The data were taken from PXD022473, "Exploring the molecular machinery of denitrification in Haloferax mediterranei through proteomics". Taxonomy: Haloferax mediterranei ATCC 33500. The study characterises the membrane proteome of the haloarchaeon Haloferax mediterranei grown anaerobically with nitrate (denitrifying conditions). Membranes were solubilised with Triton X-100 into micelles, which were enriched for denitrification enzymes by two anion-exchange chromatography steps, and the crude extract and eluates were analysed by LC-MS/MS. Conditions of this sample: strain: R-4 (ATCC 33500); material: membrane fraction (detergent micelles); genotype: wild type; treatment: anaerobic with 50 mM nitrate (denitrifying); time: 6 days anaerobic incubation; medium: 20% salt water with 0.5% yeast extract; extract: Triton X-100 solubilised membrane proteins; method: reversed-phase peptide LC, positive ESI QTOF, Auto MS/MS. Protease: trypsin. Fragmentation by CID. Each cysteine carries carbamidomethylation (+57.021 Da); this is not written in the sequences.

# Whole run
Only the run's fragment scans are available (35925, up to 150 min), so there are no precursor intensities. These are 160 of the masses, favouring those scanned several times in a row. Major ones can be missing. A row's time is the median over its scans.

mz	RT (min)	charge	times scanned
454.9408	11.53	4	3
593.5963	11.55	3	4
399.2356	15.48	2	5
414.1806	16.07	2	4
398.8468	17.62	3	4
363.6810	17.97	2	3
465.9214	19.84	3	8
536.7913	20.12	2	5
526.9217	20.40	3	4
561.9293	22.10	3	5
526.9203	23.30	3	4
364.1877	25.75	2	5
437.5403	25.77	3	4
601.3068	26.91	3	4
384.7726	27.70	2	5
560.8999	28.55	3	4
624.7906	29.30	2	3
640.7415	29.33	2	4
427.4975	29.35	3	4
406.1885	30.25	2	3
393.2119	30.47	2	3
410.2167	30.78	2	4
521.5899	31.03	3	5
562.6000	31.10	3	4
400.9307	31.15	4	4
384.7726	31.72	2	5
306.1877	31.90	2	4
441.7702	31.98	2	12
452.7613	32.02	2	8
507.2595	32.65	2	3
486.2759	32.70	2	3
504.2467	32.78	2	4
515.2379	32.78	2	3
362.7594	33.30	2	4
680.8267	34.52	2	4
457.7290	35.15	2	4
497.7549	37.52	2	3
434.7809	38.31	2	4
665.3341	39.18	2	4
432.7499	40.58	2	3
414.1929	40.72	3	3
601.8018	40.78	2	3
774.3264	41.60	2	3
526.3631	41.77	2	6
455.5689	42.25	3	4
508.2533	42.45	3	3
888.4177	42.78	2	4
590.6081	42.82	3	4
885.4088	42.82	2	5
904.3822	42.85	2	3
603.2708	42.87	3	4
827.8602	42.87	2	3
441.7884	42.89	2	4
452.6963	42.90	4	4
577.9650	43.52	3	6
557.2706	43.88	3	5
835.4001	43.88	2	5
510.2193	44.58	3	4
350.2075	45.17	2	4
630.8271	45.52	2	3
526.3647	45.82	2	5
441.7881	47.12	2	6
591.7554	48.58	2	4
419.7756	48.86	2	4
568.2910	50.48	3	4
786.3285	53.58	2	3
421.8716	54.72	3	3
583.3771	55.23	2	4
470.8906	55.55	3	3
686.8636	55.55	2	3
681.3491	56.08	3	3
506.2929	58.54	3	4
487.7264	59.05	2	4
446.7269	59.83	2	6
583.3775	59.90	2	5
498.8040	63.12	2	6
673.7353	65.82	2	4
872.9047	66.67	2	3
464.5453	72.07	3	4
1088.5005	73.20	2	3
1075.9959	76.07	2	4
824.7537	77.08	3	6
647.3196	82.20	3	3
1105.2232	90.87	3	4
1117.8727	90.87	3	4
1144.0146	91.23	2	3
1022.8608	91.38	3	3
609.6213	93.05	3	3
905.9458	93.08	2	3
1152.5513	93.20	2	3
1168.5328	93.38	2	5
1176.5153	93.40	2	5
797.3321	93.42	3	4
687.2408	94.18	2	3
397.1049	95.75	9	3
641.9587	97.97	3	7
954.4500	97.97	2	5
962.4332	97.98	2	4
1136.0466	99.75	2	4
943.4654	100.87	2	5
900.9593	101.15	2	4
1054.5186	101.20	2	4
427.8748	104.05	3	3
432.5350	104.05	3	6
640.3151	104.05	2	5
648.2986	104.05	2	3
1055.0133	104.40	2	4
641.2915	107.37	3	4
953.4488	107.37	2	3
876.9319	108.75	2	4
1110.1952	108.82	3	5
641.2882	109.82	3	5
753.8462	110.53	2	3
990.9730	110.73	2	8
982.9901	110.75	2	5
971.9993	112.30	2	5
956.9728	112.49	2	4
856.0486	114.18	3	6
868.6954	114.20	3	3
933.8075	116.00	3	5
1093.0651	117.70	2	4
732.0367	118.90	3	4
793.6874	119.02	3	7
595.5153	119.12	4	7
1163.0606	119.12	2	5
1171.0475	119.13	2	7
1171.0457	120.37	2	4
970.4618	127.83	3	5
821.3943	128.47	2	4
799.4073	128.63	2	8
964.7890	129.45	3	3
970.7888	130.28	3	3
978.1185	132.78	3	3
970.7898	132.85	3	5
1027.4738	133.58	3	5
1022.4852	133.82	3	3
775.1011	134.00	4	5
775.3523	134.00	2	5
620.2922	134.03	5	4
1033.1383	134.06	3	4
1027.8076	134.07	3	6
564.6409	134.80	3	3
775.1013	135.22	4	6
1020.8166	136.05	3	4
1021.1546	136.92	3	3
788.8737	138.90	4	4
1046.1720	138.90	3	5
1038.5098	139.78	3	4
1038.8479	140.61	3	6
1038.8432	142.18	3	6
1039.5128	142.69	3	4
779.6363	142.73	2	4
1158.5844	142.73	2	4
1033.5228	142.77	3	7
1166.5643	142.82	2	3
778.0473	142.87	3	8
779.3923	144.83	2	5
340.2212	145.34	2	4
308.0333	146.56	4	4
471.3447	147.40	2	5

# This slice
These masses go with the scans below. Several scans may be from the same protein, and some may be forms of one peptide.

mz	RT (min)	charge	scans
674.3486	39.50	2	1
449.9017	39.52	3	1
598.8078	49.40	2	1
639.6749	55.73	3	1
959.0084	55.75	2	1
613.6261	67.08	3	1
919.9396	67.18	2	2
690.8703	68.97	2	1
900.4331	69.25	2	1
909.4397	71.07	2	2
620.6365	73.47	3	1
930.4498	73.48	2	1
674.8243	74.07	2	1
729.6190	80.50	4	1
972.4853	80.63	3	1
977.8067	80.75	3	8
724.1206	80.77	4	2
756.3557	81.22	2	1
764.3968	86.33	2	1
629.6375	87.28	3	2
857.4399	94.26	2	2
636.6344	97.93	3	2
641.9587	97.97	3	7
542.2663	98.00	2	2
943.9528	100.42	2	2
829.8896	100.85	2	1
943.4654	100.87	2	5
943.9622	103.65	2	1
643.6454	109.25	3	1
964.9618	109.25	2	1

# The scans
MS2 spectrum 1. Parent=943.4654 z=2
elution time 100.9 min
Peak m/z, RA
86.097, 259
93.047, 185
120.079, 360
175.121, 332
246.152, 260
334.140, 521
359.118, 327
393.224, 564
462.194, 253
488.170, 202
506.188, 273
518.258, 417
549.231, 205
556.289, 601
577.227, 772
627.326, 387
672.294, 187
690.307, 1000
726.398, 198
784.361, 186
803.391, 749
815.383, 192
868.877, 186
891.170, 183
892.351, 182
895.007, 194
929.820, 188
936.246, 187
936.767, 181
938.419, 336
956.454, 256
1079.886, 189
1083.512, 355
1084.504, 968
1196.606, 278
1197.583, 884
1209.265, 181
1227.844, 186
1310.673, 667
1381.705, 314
Peaks accounted for: 86.097 is imm L/I, 120.079 is imm F, 175.121 is y1, 246.152 is y2, 334.140 is int. ADF, 359.118 is b4, 393.224 is y3, 488.170 is b5-H2O, 506.188 is b5, 549.231 is a6, 556.289 is y4, 577.227 is b6, 627.326 is y5, 672.294 is b7-H2O, 690.307 is b7, 726.398 is y6, 803.391 is b8, 938.419 is y8-NH3, 1083.512 is y9, 1196.606 is y10
Proposed sequence: GDADFALIQNDVAYFAR
Probability correct: 0.99
Alternative assignments: n/a
Source protein: C4-dicarboxylate ABC transporter substrate-binding protein (imp, I3R8S8)

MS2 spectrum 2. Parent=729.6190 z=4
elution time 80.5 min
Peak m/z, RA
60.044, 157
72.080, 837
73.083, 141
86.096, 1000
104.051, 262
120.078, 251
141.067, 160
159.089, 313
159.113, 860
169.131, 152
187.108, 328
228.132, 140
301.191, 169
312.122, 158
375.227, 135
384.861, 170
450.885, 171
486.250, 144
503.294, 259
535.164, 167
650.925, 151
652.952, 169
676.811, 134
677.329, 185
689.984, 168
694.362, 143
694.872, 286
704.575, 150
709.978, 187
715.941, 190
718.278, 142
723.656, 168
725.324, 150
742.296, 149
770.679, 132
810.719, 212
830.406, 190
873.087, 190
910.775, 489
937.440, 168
Peaks accounted for: no assignments
Proposed sequence: unidentified

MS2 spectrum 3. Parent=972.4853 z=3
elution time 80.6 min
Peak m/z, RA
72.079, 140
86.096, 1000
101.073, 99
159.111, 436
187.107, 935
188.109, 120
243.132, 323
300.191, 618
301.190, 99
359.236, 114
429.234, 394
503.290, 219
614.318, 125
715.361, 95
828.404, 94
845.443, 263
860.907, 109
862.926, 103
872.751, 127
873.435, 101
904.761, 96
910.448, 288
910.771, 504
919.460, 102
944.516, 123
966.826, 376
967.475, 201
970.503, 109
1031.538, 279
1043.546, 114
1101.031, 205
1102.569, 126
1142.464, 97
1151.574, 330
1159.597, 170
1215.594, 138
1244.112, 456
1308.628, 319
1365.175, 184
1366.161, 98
Peaks accounted for: no assignments
Proposed sequence: no confident match

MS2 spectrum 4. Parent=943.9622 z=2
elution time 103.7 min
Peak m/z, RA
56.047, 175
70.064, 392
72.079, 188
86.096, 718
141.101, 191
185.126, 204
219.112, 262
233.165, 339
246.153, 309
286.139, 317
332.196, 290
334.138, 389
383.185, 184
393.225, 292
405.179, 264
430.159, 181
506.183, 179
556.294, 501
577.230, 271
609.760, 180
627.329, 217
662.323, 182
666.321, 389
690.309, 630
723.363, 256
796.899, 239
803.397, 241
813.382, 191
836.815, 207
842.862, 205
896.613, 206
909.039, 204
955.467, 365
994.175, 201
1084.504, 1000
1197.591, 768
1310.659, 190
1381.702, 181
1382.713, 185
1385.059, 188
Against scan 1, this peptide measures about 0.99 Da heavier. Shared peaks include scan 1's b5, b6, b7, b8, y2, y3, y4 and y5. Shifted by that mass: that scan's y9 to 1084.504, y10 to 1197.591.
Peaks accounted for: 72.079 is imm V, 86.096 is imm L/I, 219.112 is int. FA, 246.153 is y2, 286.139 is int. DVA, 332.196 is int. FAL, 334.138 is int. ADF, 393.225 is y3, 405.179 is int. ADFA, 506.183 is b5, 556.294 is y4, 577.230 is b6, 627.329 is y5, 690.309 is b7, 803.397 is b8, 955.467 is y8, 1084.504 is y9, 1197.591 is y10, 1310.659 is y11, 1381.702 is y12, 1382.713 is y12 M+1
Proposed sequence: GDADFALIQ(deam)NDVAYFAR
Probability correct: 0.90
Alternative assignments: n/a
Source protein: C4-dicarboxylate ABC transporter substrate-binding protein (imp, I3R8S8)

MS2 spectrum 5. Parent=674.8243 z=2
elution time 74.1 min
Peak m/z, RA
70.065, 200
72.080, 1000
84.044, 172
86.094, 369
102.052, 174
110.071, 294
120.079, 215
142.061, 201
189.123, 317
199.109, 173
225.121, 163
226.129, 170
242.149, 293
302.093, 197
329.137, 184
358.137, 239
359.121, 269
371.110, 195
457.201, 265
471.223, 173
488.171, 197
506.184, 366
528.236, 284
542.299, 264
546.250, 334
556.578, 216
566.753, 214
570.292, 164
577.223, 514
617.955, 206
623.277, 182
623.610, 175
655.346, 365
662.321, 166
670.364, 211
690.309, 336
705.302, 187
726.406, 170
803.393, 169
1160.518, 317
Compared with scan 1, this peptide measures about 537.28 Da lighter. Shared peaks include that scan's b4, b5, b6, b7 and b8.
Peaks accounted for: 72.080 is imm V, 84.044 is imm Q-NH3, 86.094 is imm L/I, 120.079 is imm F, 189.123 is y2, 242.149 is int. IQ, 358.137 is int. QND, 359.121 is b4, 457.201 is int. QNDV, 471.223 is int. IQND, 488.171 is b5-H2O, 506.184 is b5, 528.236 is y5-H2O, 546.250 is y5, 577.223 is b6, 690.309 is b7, 803.393 is b8, 1160.518 is b11
Proposed sequence: GDADFALIQNDVA
Probability correct: 0.99
Alternative assignments: n/a
Source protein: C4-dicarboxylate ABC transporter substrate-binding protein (imp, I3R8S8)

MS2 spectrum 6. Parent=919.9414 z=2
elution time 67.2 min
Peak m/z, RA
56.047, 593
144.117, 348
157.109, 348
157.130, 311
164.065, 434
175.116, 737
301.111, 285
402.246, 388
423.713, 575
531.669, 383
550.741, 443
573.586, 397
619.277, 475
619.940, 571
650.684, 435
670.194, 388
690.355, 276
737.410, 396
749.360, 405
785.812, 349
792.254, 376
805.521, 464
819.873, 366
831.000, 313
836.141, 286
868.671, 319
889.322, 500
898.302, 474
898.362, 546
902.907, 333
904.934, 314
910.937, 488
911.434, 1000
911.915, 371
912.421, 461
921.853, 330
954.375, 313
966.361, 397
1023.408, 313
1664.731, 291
Peaks accounted for: no assignments
Proposed sequence: unassigned

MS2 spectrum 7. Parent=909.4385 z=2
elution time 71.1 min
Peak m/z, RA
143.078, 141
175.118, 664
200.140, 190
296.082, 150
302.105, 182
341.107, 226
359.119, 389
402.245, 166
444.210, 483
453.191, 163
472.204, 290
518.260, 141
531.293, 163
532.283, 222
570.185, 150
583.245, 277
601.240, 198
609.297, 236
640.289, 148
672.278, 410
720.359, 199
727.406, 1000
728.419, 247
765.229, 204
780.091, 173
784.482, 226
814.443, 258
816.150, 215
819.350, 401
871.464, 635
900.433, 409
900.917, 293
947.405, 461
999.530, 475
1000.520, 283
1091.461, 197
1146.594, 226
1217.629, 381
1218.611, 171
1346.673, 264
Peaks accounted for: 175.118 is y1, 341.107 is b4-H2O, 359.119 is b4, 402.245 is y3, 444.210 is a5, 472.204 is b5, 531.293 is y4, 583.245 is b6-H2O, 601.240 is b6, 672.278 is b7, 727.406 is y6, 814.443 is y7, 819.350 is b8, 871.464 is y8, 900.433 is p-H2O++, 900.917 is p-NH3++, 947.405 is b9, 999.530 is y9, 1091.461 is b11, 1146.594 is y10, 1217.629 is y11, 1346.673 is y12
Proposed sequence: N(deam)GEGIEAFQGSPVENLR
Probability correct: 0.99
Alternative assignments: n/a
Source protein: C4-dicarboxylate ABC transporter substrate-binding protein (imp, I3R8S8)

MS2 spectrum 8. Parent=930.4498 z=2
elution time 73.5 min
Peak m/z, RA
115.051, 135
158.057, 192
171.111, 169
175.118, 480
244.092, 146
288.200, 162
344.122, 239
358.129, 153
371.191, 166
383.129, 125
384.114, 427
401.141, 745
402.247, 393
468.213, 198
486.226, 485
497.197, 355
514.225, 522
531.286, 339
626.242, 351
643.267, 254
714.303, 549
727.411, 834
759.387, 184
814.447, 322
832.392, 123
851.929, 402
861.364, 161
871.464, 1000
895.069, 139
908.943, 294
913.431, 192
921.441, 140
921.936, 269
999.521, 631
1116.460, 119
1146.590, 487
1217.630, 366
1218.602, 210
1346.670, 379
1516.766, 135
Peaks accounted for: 158.057 is b1, 175.118 is y1, 244.092 is int. EN, 288.200 is y2, 344.122 is b3, 371.191 is int. GIEA, 383.129 is b4-H2O, 384.114 is b4-NH3, 401.141 is b4, 402.247 is y3, 497.197 is b5-NH3, 514.225 is b5, 531.286 is y4, 626.242 is b6-NH3, 643.267 is b6, 714.303 is b7, 727.411 is y6, 814.447 is y7, 851.929 is y16++, 861.364 is b8, 871.464 is y8, 921.441 is p-H2O++, 921.936 is p-NH3++, 999.521 is y9, 1116.460 is b11-NH3, 1146.590 is y10, 1217.630 is y11, 1346.670 is y12, 1516.766 is y14
Proposed sequence: (carb)-NGEGIEAFQGSPVENLR
Probability correct: 0.40
Alternative assignments: n/a
Source protein: C4-dicarboxylate ABC transporter substrate-binding protein (imp, I3R8S8), if the peptide is right

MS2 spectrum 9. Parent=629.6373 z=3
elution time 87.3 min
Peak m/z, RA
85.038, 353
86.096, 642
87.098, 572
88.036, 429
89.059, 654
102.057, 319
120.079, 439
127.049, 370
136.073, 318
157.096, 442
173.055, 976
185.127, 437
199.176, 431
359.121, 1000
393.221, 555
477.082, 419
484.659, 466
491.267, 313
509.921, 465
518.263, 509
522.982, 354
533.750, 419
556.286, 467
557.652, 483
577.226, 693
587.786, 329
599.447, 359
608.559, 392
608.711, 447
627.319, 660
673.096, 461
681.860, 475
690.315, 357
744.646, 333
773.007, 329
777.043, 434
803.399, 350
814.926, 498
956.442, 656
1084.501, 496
Same neutral mass as scan 4, in a different charge state, but 16 min earlier. A modification may sit on another residue here, which would move the fragments between the two sites. Shared peaks include scan 4's b6, b7, b8, y3, y4, y5 and y9.
Peaks accounted for: 86.096 is imm L/I, 120.079 is imm F, 173.055 is b2, 185.127 is int. AL, 359.121 is b4, 393.221 is y3, 533.750 is y9-H2O++, 556.286 is y4, 577.226 is b6, 627.319 is y5, 690.315 is b7, 803.399 is b8, 956.442 is y8, 1084.501 is y9
Proposed sequence: GDADFALIQN(deam)DVAYFAR
Probability correct: 0.95
Alternative assignments: n/a
Source protein: C4-dicarboxylate ABC transporter substrate-binding protein (imp, I3R8S8)

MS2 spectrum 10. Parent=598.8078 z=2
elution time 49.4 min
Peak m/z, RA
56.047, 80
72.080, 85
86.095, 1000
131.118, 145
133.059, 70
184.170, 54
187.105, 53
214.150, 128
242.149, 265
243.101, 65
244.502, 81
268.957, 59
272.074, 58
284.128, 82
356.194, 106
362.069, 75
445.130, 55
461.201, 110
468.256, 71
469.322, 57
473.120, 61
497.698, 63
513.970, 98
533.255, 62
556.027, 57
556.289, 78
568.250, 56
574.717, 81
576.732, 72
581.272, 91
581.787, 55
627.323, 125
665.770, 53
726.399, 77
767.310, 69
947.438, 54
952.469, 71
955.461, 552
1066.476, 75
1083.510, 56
Compared with scan 1, the neutral mass is about 689.32 Da lighter. Shared peaks include scan 1's y4, y5, y6 and y9.
Peaks accounted for: 72.080 is imm V, 86.095 is imm L/I, 242.149 is b2, 356.194 is b3, 533.255 is y9-H2O++, 556.289 is y4, 627.323 is y5, 726.399 is y6, 955.461 is y8, 1066.476 is y9-NH3, 1083.510 is y9
Proposed sequence: IQNDVAYFAR
Probability correct: 0.99
Alternative assignments: n/a
Source protein: C4-dicarboxylate ABC transporter substrate-binding protein (imp, I3R8S8)

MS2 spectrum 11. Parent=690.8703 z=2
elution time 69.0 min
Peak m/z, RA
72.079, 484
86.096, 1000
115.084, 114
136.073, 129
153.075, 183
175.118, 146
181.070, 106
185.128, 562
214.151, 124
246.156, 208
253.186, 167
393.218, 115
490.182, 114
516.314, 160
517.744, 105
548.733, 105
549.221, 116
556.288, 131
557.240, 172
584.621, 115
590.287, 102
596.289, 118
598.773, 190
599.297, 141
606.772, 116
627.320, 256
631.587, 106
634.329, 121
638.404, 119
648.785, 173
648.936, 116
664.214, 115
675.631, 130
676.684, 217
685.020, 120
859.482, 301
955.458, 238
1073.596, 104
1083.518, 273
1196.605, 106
Against scan 10, the neutral mass is about 184.12 Da heavier. The peaks in common include that scan's y4, y5, y8 and y9.
Peaks accounted for: 72.079 is imm V, 86.096 is imm L/I, 136.073 is imm Y, 175.118 is y1, 185.128 is b2, 246.156 is y2, 393.218 is y3, 556.288 is y4, 590.287 is y10-NH3++, 627.320 is y5, 955.458 is y8, 1083.518 is y9, 1196.605 is y10
Proposed sequence: ALIQNDVAYFAR
Probability correct: 0.99
Alternative assignments: n/a
Source protein: C4-dicarboxylate ABC transporter substrate-binding protein (imp, I3R8S8)

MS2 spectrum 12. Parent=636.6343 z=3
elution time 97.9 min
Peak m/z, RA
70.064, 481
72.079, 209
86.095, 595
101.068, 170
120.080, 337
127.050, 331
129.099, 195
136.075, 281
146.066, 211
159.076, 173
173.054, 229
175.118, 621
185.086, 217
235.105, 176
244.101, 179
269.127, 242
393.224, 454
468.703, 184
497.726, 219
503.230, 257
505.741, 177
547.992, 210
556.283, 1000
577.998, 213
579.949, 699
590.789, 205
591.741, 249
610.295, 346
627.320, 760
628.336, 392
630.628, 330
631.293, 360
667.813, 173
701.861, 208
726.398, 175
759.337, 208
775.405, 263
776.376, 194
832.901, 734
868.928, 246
Relative to scan 1, the neutral mass is about 21.96 Da heavier. Recurring here: scan 1's y1, y3, y4, y5 and y6.
Peaks accounted for: 72.079 is imm V, 86.095 is imm L/I, 120.080 is imm F, 136.075 is imm Y, 173.054 is b2, 175.118 is y1, 235.105 is int. AY, 393.224 is y3, 556.283 is y4, 610.295 is y5-NH3, 627.320 is y5, 630.628 is p-H2O+++, 701.861 is y12++, 726.398 is y6, 775.405 is y13++, 832.901 is y14++
Proposed sequence: GDADFALIQNDVAYFAR + a sodium ion in place of a proton (+21.982 Da) (site open)
Probability correct: 0.90
Alternative assignments: n/a
Source protein: C4-dicarboxylate ABC transporter substrate-binding protein (imp, I3R8S8)

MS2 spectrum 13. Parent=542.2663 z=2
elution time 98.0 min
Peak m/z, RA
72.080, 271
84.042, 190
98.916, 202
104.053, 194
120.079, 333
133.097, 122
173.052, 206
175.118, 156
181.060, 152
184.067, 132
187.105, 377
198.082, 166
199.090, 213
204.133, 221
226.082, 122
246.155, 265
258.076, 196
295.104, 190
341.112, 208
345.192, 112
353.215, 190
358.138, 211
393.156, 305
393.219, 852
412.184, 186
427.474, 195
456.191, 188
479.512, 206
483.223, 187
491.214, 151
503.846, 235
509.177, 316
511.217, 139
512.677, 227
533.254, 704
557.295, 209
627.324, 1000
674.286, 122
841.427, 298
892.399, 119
Relative to scan 11, the neutral mass is about 297.21 Da lighter. Shared peaks include that scan's y1, y2, y3 and y5.
Peaks accounted for: 72.080 is imm V, 120.079 is imm F, 175.118 is y1, 226.082 is b2-NH3, 246.155 is y2, 341.112 is b3-NH3, 358.138 is b3, 393.219 is y3, 511.217 is b5-NH3, 533.254 is p-H2O++, 627.324 is y5, 674.286 is b6-NH3, 841.427 is y7, 892.399 is b8-NH3
Proposed sequence: QNDVAYFAR
Probability correct: 0.99
Alternative assignments: n/a
Source protein: C4-dicarboxylate ABC transporter substrate-binding protein (imp, I3R8S8)

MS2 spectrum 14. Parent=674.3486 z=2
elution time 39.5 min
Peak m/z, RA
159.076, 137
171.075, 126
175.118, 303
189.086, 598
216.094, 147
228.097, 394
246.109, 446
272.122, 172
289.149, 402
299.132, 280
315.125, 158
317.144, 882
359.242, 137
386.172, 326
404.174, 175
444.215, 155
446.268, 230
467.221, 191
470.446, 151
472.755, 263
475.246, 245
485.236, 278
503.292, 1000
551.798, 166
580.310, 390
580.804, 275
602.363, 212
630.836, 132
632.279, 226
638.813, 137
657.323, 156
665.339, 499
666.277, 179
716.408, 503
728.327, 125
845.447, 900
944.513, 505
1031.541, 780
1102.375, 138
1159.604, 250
Peaks accounted for: 159.076 is int. TG, 171.075 is b2-H2O, 175.118 is y1, 189.086 is b2, 228.097 is b3-H2O, 246.109 is b3, 289.149 is a4, 299.132 is b4-H2O, 317.144 is b4, 359.242 is y3, 386.172 is b5-H2O, 404.174 is b5, 446.268 is y4, 472.755 is y9++, 485.236 is b6-H2O, 503.292 is y5, 551.798 is y11++, 580.310 is y12++, 602.363 is y6, 630.836 is y13++, 632.279 is b7, 665.339 is p-H2O++, 716.408 is y7, 728.327 is b8-H2O, 845.447 is y8, 944.513 is y9, 1031.541 is y10, 1159.604 is y12
Proposed sequence: STGASVENVGSLAR
Probability correct: 0.99
Alternative assignments: n/a
Source protein: C4-dicarboxylate ABC transporter substrate-binding protein (imp, I3R8S8)

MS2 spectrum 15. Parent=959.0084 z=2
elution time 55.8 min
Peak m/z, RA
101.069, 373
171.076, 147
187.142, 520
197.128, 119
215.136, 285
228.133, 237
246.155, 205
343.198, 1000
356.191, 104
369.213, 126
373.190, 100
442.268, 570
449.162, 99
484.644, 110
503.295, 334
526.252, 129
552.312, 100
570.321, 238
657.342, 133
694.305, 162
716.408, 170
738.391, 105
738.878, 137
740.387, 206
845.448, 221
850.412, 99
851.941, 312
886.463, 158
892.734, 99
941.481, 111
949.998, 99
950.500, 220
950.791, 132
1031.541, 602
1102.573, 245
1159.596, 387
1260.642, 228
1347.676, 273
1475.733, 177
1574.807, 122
Compared with scan 14, the neutral mass is about 569.32 Da heavier. Recurring here: scan 14's y5, y7, y8, y10 and y12. Moved by the same mass: scan 14's b4 to 886.463 (b9 here).
Peaks accounted for: 101.069 is imm Q, 187.142 is a2, 197.128 is b2-H2O, 215.136 is b2, 228.133 is int. QV, 246.155 is y2, 343.198 is b3, 356.191 is int. QVQ, 442.268 is b4, 503.295 is y5, 552.312 is b5-H2O, 570.321 is b5, 716.408 is y7, 740.387 is b7-H2O, 845.448 is y8, 851.941 is y17++, 886.463 is b9, 949.998 is p-H2O++, 950.500 is p-NH3++, 1031.541 is y10, 1102.573 is y11, 1159.596 is y12, 1260.642 is y13, 1347.676 is y14, 1475.733 is y15, 1574.807 is y16
Proposed sequence: TIQVQSTGASVENVGSLAR
Probability correct: 0.99
Alternative assignments: n/a
Source protein: C4-dicarboxylate ABC transporter substrate-binding protein (imp, I3R8S8)

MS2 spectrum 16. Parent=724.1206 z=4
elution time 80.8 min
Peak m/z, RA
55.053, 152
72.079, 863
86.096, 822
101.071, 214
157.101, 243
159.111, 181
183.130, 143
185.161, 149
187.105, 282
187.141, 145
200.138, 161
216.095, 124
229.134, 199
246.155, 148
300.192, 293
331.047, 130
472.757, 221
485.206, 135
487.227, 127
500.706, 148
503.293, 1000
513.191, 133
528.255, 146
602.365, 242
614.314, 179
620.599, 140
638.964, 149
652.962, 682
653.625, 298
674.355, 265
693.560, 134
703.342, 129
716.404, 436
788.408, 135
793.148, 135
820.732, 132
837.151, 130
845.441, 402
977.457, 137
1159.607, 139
Compared with scan 15, this peptide measures about 976.45 Da heavier. Shared peaks include that scan's y2, y5, y7, y8 and y12.
Peaks accounted for: 72.079 is imm V, 86.096 is imm L/I, 101.071 is imm Q, 159.111 is a2, 187.105 is b2, 246.155 is y2, 300.192 is b3, 472.757 is y9++, 503.293 is y5, 602.365 is y6, 614.314 is b6, 674.355 is y14++, 716.404 is y7, 845.441 is y8, 977.457 is b9, 1159.607 is y12
Proposed sequence: SVIEGQTDFTIQVQSTGASVENVGSLAR
Probability correct: 0.90
Alternative assignments: n/a
Source protein: C4-dicarboxylate ABC transporter substrate-binding protein (imp, I3R8S8)

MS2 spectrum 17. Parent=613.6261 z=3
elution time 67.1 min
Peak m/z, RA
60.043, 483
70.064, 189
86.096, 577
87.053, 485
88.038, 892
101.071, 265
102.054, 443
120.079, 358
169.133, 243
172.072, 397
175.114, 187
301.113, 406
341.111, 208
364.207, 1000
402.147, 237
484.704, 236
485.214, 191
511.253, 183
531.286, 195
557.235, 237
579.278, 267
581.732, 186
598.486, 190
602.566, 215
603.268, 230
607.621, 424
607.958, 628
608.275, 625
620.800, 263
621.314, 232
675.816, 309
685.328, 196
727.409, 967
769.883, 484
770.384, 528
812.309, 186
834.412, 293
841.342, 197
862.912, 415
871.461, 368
Peaks accounted for: 70.064 is imm P, 86.096 is imm L/I, 101.071 is imm Q, 102.054 is imm E, 120.079 is imm F, 172.072 is b2, 301.113 is b3, 341.111 is b4-NH3, 364.207 is y6++, 531.286 is y4, 607.621 is p-H2O+++, 607.958 is p-H2O+++ M+1, 675.816 is y12-H2O++, 727.409 is y6, 769.883 is y14++, 770.384 is y14++ M+1, 862.912 is y16++, 871.461 is y8
Proposed sequence: NGEGIEAFQGSPVENLR with a sodium ion in place of a proton (+21.982 Da); the site is not settled
Probability correct: 0.40
Alternative assignments: n/a
Source protein: C4-dicarboxylate ABC transporter substrate-binding protein (imp, I3R8S8), if the peptide is right

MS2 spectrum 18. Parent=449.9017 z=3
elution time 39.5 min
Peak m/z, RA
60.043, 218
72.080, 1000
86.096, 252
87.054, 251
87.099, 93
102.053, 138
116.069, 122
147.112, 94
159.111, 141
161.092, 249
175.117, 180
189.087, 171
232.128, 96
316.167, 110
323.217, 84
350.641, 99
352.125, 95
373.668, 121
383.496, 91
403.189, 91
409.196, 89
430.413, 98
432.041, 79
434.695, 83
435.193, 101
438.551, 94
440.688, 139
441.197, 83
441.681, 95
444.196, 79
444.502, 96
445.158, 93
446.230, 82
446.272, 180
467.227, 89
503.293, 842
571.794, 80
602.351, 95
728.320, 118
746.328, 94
The same neutral mass as scan 14, in a different charge state and at about the same time. Shared peaks include that scan's b2, y1, y4 and y5.
Peaks accounted for: 60.043 is imm S, 72.080 is imm V, 86.096 is imm L/I, 87.054 is imm N, 102.053 is imm E, 161.092 is a2, 175.117 is y1, 189.087 is b2, 446.272 is y4, 503.293 is y5, 571.794 is y12-NH3++, 728.320 is b8-H2O, 746.328 is b8
Proposed sequence: STGASVENVGSLAR
Probability correct: 0.90
Alternative assignments: n/a
Source protein: C4-dicarboxylate ABC transporter substrate-binding protein (imp, I3R8S8)

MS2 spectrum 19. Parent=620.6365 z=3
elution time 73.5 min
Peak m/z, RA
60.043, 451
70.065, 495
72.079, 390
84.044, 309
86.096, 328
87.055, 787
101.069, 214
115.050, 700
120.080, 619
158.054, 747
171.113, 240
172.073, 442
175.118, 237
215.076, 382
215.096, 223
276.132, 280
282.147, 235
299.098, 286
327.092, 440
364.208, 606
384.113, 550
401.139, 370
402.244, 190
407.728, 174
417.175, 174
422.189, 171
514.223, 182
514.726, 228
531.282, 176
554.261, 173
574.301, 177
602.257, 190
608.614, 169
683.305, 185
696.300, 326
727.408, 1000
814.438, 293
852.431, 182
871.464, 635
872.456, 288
Against scan 7, the neutral mass is about 42.03 Da heavier. Recurring here: that scan's y1, y3, y4, y6, y7 and y8. Shifted by that mass: that scan's b4 to 401.139, b5 to 514.223.
Peaks accounted for: 60.043 is imm S, 70.065 is imm P, 72.079 is imm V, 84.044 is imm E-H2O, 86.096 is imm L/I, 87.055 is imm N, 120.080 is imm F, 158.054 is b1, 171.113 is int. GI, 175.118 is y1, 215.076 is b2, 276.132 is int. FQ, 327.092 is b3-NH3, 364.208 is y6++, 384.113 is b4-NH3, 401.139 is b4, 402.244 is y3, 407.728 is y7++, 514.223 is b5, 531.282 is y4, 696.300 is b7-H2O, 727.408 is y6, 814.438 is y7, 871.464 is y8
Proposed sequence: (carb)-NGEGIEAFQGSPVENLR
Probability correct: 0.85
Alternative assignments: n/a
Source protein: C4-dicarboxylate ABC transporter substrate-binding protein (imp, I3R8S8)

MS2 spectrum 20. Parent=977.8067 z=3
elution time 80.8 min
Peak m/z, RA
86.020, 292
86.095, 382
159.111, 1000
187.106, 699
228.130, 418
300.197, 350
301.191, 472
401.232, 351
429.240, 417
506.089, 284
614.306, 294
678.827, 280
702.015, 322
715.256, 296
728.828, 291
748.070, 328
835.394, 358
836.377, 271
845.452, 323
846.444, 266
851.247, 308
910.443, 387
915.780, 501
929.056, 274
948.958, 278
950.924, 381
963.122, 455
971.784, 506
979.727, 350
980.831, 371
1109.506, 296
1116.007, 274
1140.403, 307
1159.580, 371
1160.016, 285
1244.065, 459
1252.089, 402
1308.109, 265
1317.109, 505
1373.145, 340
Peaks accounted for: no assignments
Proposed sequence: no peptide assigned

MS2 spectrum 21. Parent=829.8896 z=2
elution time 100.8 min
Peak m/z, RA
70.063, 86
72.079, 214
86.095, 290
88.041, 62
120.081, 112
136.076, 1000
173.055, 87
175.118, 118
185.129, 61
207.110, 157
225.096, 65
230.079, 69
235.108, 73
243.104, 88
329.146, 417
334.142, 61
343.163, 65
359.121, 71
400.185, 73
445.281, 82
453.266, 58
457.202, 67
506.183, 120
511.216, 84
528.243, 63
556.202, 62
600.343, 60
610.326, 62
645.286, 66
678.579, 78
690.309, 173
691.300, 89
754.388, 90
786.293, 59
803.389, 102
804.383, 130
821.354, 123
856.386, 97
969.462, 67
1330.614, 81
Compared with scan 1, this peptide measures about 227.15 Da lighter. Recurring here: that scan's b4, b5, b7 and b8. Moved by the same mass: that scan's y4 to 329.146 (y2 here), y5 to 400.185 (y3 here), y10 to 969.462 (y8 here).
Peaks accounted for: 72.079 is imm V, 86.095 is imm L/I, 120.081 is imm F, 136.076 is imm Y, 173.055 is b2, 185.129 is int. AL, 207.110 is int. AY-CO, 235.108 is int. AY, 329.146 is y2, 359.121 is b4, 400.185 is y3, 445.281 is int. FALI, 457.202 is int. QNDV, 506.183 is b5, 690.309 is b7, 803.389 is b8, 856.386 is y7, 969.462 is y8, 1330.614 is b13
Proposed sequence: GDADFALIQNDVAYF
Probability correct: 0.99
Alternative assignments: n/a
Source protein: C4-dicarboxylate ABC transporter substrate-binding protein (imp, I3R8S8)

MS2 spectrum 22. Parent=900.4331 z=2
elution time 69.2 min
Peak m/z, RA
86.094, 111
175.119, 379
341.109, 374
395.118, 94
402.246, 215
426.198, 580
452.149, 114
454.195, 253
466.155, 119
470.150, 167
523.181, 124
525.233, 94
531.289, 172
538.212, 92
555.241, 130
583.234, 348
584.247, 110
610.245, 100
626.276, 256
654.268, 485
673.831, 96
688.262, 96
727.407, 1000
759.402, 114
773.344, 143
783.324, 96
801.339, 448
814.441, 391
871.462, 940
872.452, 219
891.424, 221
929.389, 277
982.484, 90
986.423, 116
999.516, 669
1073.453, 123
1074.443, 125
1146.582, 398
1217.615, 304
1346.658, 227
Against scan 7, the neutral mass is about 18.01 Da lighter. Recurring here: scan 7's y4, y6, y7, y8, y9, y10, y11 and y12. Moved by the same mass: scan 7's b4 to 341.109, b5 to 454.195, b6 to 583.234, b7 to 654.268, b8 to 801.339.
Peaks accounted for: 86.094 is imm L/I, 175.119 is y1, 341.109 is b4, 402.246 is y3, 426.198 is a5, 454.195 is b5, 531.289 is y4, 555.241 is a6, 583.234 is b6, 626.276 is a7, 654.268 is b7, 673.831 is y12++, 727.407 is y6, 773.344 is a8, 783.324 is b8-H2O, 801.339 is b8, 814.441 is y7, 871.462 is y8, 891.424 is p-H2O++, 929.389 is b9, 982.484 is y9-NH3, 986.423 is b10, 999.516 is y9, 1073.453 is b11, 1146.582 is y10, 1217.615 is y11, 1346.658 is y12
Proposed sequence: N(-nh3)GEGIEAFQGSPVENLR
Probability correct: 0.70
Alternative assignments: n/a
Source protein: C4-dicarboxylate ABC transporter substrate-binding protein (imp, I3R8S8), if the peptide is right

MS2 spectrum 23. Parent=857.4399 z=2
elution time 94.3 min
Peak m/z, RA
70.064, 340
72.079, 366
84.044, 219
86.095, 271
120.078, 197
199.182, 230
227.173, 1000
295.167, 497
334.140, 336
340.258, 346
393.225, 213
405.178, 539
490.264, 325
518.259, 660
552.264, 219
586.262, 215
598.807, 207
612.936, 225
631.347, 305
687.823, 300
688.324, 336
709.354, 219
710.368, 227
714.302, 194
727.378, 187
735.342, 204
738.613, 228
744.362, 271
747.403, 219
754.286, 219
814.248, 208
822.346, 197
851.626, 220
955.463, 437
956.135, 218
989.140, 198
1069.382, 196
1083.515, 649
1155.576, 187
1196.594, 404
Compared with scan 1, this peptide measures about 172.05 Da lighter. Shared peaks include that scan's y3, y9 and y10. Shifted by that mass: that scan's b5 to 334.140 (b3 here), b6 to 405.178 (b4 here), b7 to 518.259 (b5 here), b8 to 631.347 (b6 here).
Peaks accounted for: 72.079 is imm V, 84.044 is imm Q-NH3, 86.095 is imm L/I, 120.078 is imm F, 334.140 is b3, 393.225 is y3, 405.178 is b4, 490.264 is a5, 518.259 is b5, 598.807 is y10++, 631.347 is b6, 709.354 is y6-NH3, 955.463 is y8, 1083.515 is y9, 1196.594 is y10
Proposed sequence: ADFALIQNDVAYFAR
Probability correct: 0.80
Alternative assignments: n/a
Source protein: C4-dicarboxylate ABC transporter substrate-binding protein (imp, I3R8S8), if the peptide is right

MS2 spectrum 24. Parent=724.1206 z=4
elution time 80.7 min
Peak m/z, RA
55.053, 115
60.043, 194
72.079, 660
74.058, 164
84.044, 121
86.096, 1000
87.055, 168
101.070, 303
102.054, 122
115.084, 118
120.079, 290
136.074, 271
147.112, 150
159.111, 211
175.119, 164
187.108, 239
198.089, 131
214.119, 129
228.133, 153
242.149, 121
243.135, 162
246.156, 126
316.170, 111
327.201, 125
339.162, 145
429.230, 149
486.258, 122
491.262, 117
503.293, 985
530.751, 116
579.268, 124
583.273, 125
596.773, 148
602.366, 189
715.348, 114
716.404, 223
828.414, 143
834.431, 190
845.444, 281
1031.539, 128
Same precursor as scan 16 and at about the same time. The peaks in common include scan 16's b2, y2, y5, y6, y7 and y8.
Peaks accounted for: 72.079 is imm V, 84.044 is imm E-H2O, 86.096 is imm L/I, 87.055 is imm N, 101.070 is imm Q, 102.054 is imm E, 120.079 is imm F, 159.111 is a2, 175.119 is y1, 187.108 is b2, 214.119 is int. NV, 228.133 is int. QV, 242.149 is int. IQ, 243.135 is int. IE, 246.156 is y2, 429.230 is b4, 486.258 is b5, 503.293 is y5, 602.366 is y6, 716.404 is y7, 828.414 is y8-NH3, 845.444 is y8, 1031.539 is y10
Proposed sequence: SVIEGQTDFTIQVQSTGASVENVGSLAR
Probability correct: 0.90
Alternative assignments: n/a
Source protein: C4-dicarboxylate ABC transporter substrate-binding protein (imp, I3R8S8)

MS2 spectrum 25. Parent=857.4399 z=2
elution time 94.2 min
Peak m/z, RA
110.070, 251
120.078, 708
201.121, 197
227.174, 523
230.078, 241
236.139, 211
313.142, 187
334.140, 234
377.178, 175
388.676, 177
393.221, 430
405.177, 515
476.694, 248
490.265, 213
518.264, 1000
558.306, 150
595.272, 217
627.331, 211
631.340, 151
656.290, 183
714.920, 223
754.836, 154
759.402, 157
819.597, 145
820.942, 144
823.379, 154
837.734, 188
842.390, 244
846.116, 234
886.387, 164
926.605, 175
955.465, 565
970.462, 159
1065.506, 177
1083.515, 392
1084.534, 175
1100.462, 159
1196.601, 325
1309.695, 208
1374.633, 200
Relative to scan 1, the neutral mass is about 172.05 Da lighter. Recurring here: scan 1's y3, y5, y9 and y10. Moved by the same mass: scan 1's b5 to 334.140 (b3 here), b6 to 405.177 (b4 here), b7 to 518.264 (b5 here), b8 to 631.340 (b6 here).
Peaks accounted for: 120.078 is imm F, 227.174 is int. LI, 230.078 is int. ND, 334.140 is b3, 393.221 is y3, 405.177 is b4, 490.265 is a5, 518.264 is b5, 627.331 is y5, 631.340 is b6, 759.402 is b7, 955.465 is y8, 970.462 is b9-H2O, 1065.506 is y9-H2O, 1083.515 is y9, 1196.601 is y10, 1309.695 is y11
Proposed sequence: ADFALIQNDVAYFAR
Probability correct: 0.99
Alternative assignments: n/a
Source protein: C4-dicarboxylate ABC transporter substrate-binding protein (imp, I3R8S8)

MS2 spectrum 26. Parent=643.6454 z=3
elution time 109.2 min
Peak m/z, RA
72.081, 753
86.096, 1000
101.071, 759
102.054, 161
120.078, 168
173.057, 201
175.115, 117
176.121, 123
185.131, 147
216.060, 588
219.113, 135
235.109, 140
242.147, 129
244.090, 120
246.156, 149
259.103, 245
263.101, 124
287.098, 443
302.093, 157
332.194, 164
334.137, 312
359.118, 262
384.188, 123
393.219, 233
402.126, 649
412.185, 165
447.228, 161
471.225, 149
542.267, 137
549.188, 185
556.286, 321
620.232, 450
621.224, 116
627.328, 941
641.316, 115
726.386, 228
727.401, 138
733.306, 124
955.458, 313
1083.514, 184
Relative to scan 1, this peptide measures about 43.00 Da heavier. The peaks in common include scan 1's y2, y3, y4, y5, y6 and y9. Shifted by that mass: that scan's b4 to 402.126, b5 to 549.188, b6 to 620.232, b7 to 733.306.
Peaks accounted for: 72.081 is imm V, 86.096 is imm L/I, 101.071 is imm Q, 120.078 is imm F, 216.060 is b2, 219.113 is int. FA, 242.147 is int. IQ, 246.156 is y2, 259.103 is a3, 263.101 is int. DF, 287.098 is b3, 332.194 is int. FAL, 334.137 is int. ADF, 393.219 is y3, 402.126 is b4, 542.267 is y9++, 549.188 is b5, 556.286 is y4, 620.232 is b6, 627.328 is y5, 726.386 is y6, 733.306 is b7, 955.458 is y8, 1083.514 is y9
Proposed sequence: (carb)-GDADFALIQNDVAYFAR
Probability correct: 0.90
Alternative assignments: n/a
Source protein: C4-dicarboxylate ABC transporter substrate-binding protein (imp, I3R8S8)

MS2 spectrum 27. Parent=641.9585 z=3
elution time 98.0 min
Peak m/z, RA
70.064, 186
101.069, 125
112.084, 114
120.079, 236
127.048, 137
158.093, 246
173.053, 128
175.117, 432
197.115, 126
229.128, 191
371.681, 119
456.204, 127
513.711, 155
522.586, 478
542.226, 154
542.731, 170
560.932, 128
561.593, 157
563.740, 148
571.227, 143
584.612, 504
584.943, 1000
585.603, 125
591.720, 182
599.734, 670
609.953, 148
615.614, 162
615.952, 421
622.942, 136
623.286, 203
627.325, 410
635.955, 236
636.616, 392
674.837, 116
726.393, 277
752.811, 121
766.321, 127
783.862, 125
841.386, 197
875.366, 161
Peaks accounted for: 101.069 is imm Q, 120.079 is imm F, 158.093 is y1-NH3, 173.053 is b2, 175.117 is y1, 197.115 is y3++, 229.128 is y2-NH3, 627.325 is y5, 635.955 is p-H2O+++, 726.393 is y6
Proposed sequence: GDADFALIQNDVAYFAR with a potassium ion in place of a proton (+37.956 Da); the site is not settled
Probability correct: 0.40
Alternative assignments: n/a
Source protein: C4-dicarboxylate ABC transporter substrate-binding protein (imp, I3R8S8), if the peptide is right

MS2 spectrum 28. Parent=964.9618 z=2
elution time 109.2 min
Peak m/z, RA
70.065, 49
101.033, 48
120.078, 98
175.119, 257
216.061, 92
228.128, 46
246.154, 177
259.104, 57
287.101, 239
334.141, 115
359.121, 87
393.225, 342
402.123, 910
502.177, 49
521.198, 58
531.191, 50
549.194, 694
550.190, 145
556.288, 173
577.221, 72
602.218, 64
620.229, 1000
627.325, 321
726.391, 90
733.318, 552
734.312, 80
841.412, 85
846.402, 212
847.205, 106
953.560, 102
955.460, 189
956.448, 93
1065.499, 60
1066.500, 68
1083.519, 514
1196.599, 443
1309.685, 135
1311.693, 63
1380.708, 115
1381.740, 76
Same neutral mass as scan 26, in a different charge state and at about the same time. Shared peaks include scan 26's b7, y2, y3, y4, y5, y6, y8 and y9.
Peaks accounted for: 101.033 is b1, 120.078 is imm F, 175.119 is y1, 216.061 is b2, 246.154 is y2, 259.104 is a3, 287.101 is b3, 334.141 is int. ADF, 393.225 is y3, 402.123 is b4, 521.198 is a5, 531.191 is b5-H2O, 549.194 is b5, 556.288 is y4, 602.218 is b6-H2O, 620.229 is b6, 627.325 is y5, 726.391 is y6, 733.318 is b7, 841.412 is y7, 846.402 is b8, 955.460 is y8, 956.448 is p-NH3++, 1065.499 is y9-H2O, 1066.500 is y9-NH3, 1083.519 is y9, 1196.599 is y10, 1309.685 is y11, 1380.708 is y12
Proposed sequence: (carb)-GDADFALIQNDVAYFAR
Probability correct: 0.90
Alternative assignments: n/a
Source protein: C4-dicarboxylate ABC transporter substrate-binding protein (imp, I3R8S8)

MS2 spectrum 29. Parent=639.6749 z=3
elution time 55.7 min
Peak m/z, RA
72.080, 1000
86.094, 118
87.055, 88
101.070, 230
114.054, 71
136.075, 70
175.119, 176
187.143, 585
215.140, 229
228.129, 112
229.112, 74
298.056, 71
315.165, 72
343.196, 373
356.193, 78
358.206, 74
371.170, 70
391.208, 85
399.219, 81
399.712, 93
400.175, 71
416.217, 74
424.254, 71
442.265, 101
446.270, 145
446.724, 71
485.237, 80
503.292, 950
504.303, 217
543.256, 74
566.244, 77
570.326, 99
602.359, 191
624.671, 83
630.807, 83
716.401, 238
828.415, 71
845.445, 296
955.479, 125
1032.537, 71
The same neutral mass as scan 15, in a different charge state and at about the same time. Recurring here: scan 15's b2, b3, b4, b5, y5, y7 and y8.
Peaks accounted for: 72.080 is imm V, 86.094 is imm L/I, 87.055 is imm N, 101.070 is imm Q, 175.119 is y1, 187.143 is a2, 215.140 is b2, 315.165 is int. VQS, 343.196 is b3, 356.193 is int. QVQ, 424.254 is b4-H2O, 442.265 is b4, 446.270 is y4, 503.292 is y5, 570.326 is b5, 602.359 is y6, 716.401 is y7, 828.415 is y8-NH3, 845.445 is y8, 955.479 is b10-H2O
Proposed sequence: TIQVQSTGASVENVGSLAR
Probability correct: 0.99
Alternative assignments: n/a
Source protein: C4-dicarboxylate ABC transporter substrate-binding protein (imp, I3R8S8)

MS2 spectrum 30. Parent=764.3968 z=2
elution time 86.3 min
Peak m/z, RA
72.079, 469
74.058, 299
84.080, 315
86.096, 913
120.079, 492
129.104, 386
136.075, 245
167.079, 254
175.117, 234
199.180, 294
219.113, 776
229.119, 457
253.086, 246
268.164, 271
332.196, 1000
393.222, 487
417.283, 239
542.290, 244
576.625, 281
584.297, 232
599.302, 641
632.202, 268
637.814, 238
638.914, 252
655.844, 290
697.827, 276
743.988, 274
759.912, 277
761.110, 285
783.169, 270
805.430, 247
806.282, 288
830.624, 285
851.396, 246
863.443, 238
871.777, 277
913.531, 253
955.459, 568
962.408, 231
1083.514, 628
Compared with scan 11, the neutral mass is about 147.05 Da heavier. Recurring here: that scan's y1, y3, y8 and y9.
Peaks accounted for: 72.079 is imm V, 86.096 is imm L/I, 120.079 is imm F, 136.075 is imm Y, 175.117 is y1, 219.113 is b2, 332.196 is b3, 393.222 is y3, 955.459 is y8, 1083.514 is y9
Proposed sequence: FALIQNDVAYFAR
Probability correct: 0.90
Alternative assignments: n/a
Source protein: C4-dicarboxylate ABC transporter substrate-binding protein (imp, I3R8S8)

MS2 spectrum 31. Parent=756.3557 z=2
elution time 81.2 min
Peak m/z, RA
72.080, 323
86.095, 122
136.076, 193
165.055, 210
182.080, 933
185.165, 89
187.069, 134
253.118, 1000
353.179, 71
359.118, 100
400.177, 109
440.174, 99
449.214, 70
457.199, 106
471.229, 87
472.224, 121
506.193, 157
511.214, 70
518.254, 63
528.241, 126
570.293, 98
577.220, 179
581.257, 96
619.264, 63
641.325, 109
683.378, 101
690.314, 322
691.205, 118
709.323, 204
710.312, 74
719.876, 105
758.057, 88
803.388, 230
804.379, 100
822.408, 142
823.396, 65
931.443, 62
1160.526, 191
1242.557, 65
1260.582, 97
Relative to scan 21, the neutral mass is about 147.07 Da lighter. The peaks in common include that scan's b4, b5, b7 and b8. Moved by the same mass: that scan's y2 to 182.080 (y1 here), y3 to 253.118 (y2 here), y7 to 709.323 (y6 here), y8 to 822.408 (y7 here).
Peaks accounted for: 72.080 is imm V, 86.095 is imm L/I, 136.076 is imm Y, 182.080 is y1, 187.069 is int. DA, 253.118 is y2, 359.118 is b4, 506.193 is b5, 577.220 is b6, 581.257 is y5, 690.314 is b7, 709.323 is y6, 803.388 is b8, 804.379 is y7-H2O, 822.408 is y7, 931.443 is b9, 1160.526 is b11, 1242.557 is b12-NH3
Proposed sequence: GDADFALIQNDVAY
Probability correct: 0.99
Alternative assignments: n/a
Source protein: C4-dicarboxylate ABC transporter substrate-binding protein (imp, I3R8S8)

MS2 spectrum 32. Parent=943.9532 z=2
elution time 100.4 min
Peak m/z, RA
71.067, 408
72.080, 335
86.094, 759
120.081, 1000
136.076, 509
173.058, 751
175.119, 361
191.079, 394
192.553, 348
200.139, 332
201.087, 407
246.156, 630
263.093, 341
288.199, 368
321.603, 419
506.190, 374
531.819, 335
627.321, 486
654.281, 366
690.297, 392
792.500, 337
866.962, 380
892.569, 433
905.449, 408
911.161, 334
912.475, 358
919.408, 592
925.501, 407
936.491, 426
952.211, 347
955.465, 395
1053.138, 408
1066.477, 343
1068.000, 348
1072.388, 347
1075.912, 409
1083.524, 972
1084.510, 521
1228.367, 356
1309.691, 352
Peaks accounted for: 72.080 is imm V, 120.081 is imm F, 136.076 is imm Y, 173.058 is b2, 175.119 is y1, 246.156 is y2, 506.190 is b5, 627.321 is y5, 955.465 is y8, 1083.524 is y9, 1309.691 is y11
Proposed sequence: GDADFALIQNDVAYFAR as its M+1 isotope
Probability correct: 0.75
Alternative assignments: GDADFALIQ(deam)NDVAYFAR, probability 0.05
The extra dalton could be deamidation or an isotope peak.
Source protein: C4-dicarboxylate ABC transporter substrate-binding protein (imp, I3R8S8), if the peptide is right

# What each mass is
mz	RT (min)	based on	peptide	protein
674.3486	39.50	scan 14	STGASVENVGSLAR	imp
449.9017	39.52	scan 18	STGASVENVGSLAR	imp
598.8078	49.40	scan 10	IQNDVAYFAR	imp
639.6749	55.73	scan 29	TIQVQSTGASVENVGSLAR	imp
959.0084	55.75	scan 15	TIQVQSTGASVENVGSLAR	imp
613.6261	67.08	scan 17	NGEGIEAFQGSPVENLR, carrying a sodium ion in place of a proton (+21.982 Da) at an undetermined site (only a guess)	imp, if the peptide is right
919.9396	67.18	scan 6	no label	-
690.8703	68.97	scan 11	ALIQNDVAYFAR	imp
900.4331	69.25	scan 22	N(-nh3)GEGIEAFQGSPVENLR (uncertain)	imp, if the peptide is right
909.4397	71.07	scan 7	N(deam)GEGIEAFQGSPVENLR	imp
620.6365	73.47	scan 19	(carb)-NGEGIEAFQGSPVENLR	imp
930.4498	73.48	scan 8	(carb)-NGEGIEAFQGSPVENLR (only a guess)	imp, if the peptide is right
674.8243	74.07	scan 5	GDADFALIQNDVA	imp
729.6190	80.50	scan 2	no label	-
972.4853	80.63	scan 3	no label	-
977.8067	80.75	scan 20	no label	-
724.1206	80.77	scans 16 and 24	SVIEGQTDFTIQVQSTGASVENVGSLAR	imp
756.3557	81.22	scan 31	GDADFALIQNDVAY	imp
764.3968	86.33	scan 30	FALIQNDVAYFAR	imp
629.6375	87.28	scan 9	GDADFALIQN(deam)DVAYFAR	imp
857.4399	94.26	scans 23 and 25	ADFALIQNDVAYFAR	imp
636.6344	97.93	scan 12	GDADFALIQNDVAYFAR, carrying a sodium ion in place of a proton (+21.982 Da) at an undetermined site	imp
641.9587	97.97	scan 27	GDADFALIQNDVAYFAR + a potassium ion in place of a proton (+37.956 Da) (site open) (only a guess)	imp, if the peptide is right
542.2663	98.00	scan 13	QNDVAYFAR	imp
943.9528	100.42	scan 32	GDADFALIQNDVAYFAR as its M+1 isotope (uncertain)	imp, if the peptide is right
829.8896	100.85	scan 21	GDADFALIQNDVAYF	imp
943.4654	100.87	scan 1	GDADFALIQNDVAYFAR	imp
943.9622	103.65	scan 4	GDADFALIQ(deam)NDVAYFAR	imp
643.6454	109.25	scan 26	(carb)-GDADFALIQNDVAYFAR	imp
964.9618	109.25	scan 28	(carb)-GDADFALIQNDVAYFAR	imp

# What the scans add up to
- Scans 1, 4, 5, 7, 9, 10, 11, 12, 13, 14, 15, 16, 18, 19, 21, 24, 25, 26, 28, 29, 30 and 31: 13 peptides of C4-dicarboxylate ABC transporter substrate-binding protein (imp, I3R8S8). These scans cover residues 78-139 of its 336 residues. Scans 8, 17, 22, 23, 27 and 32 may belong here too.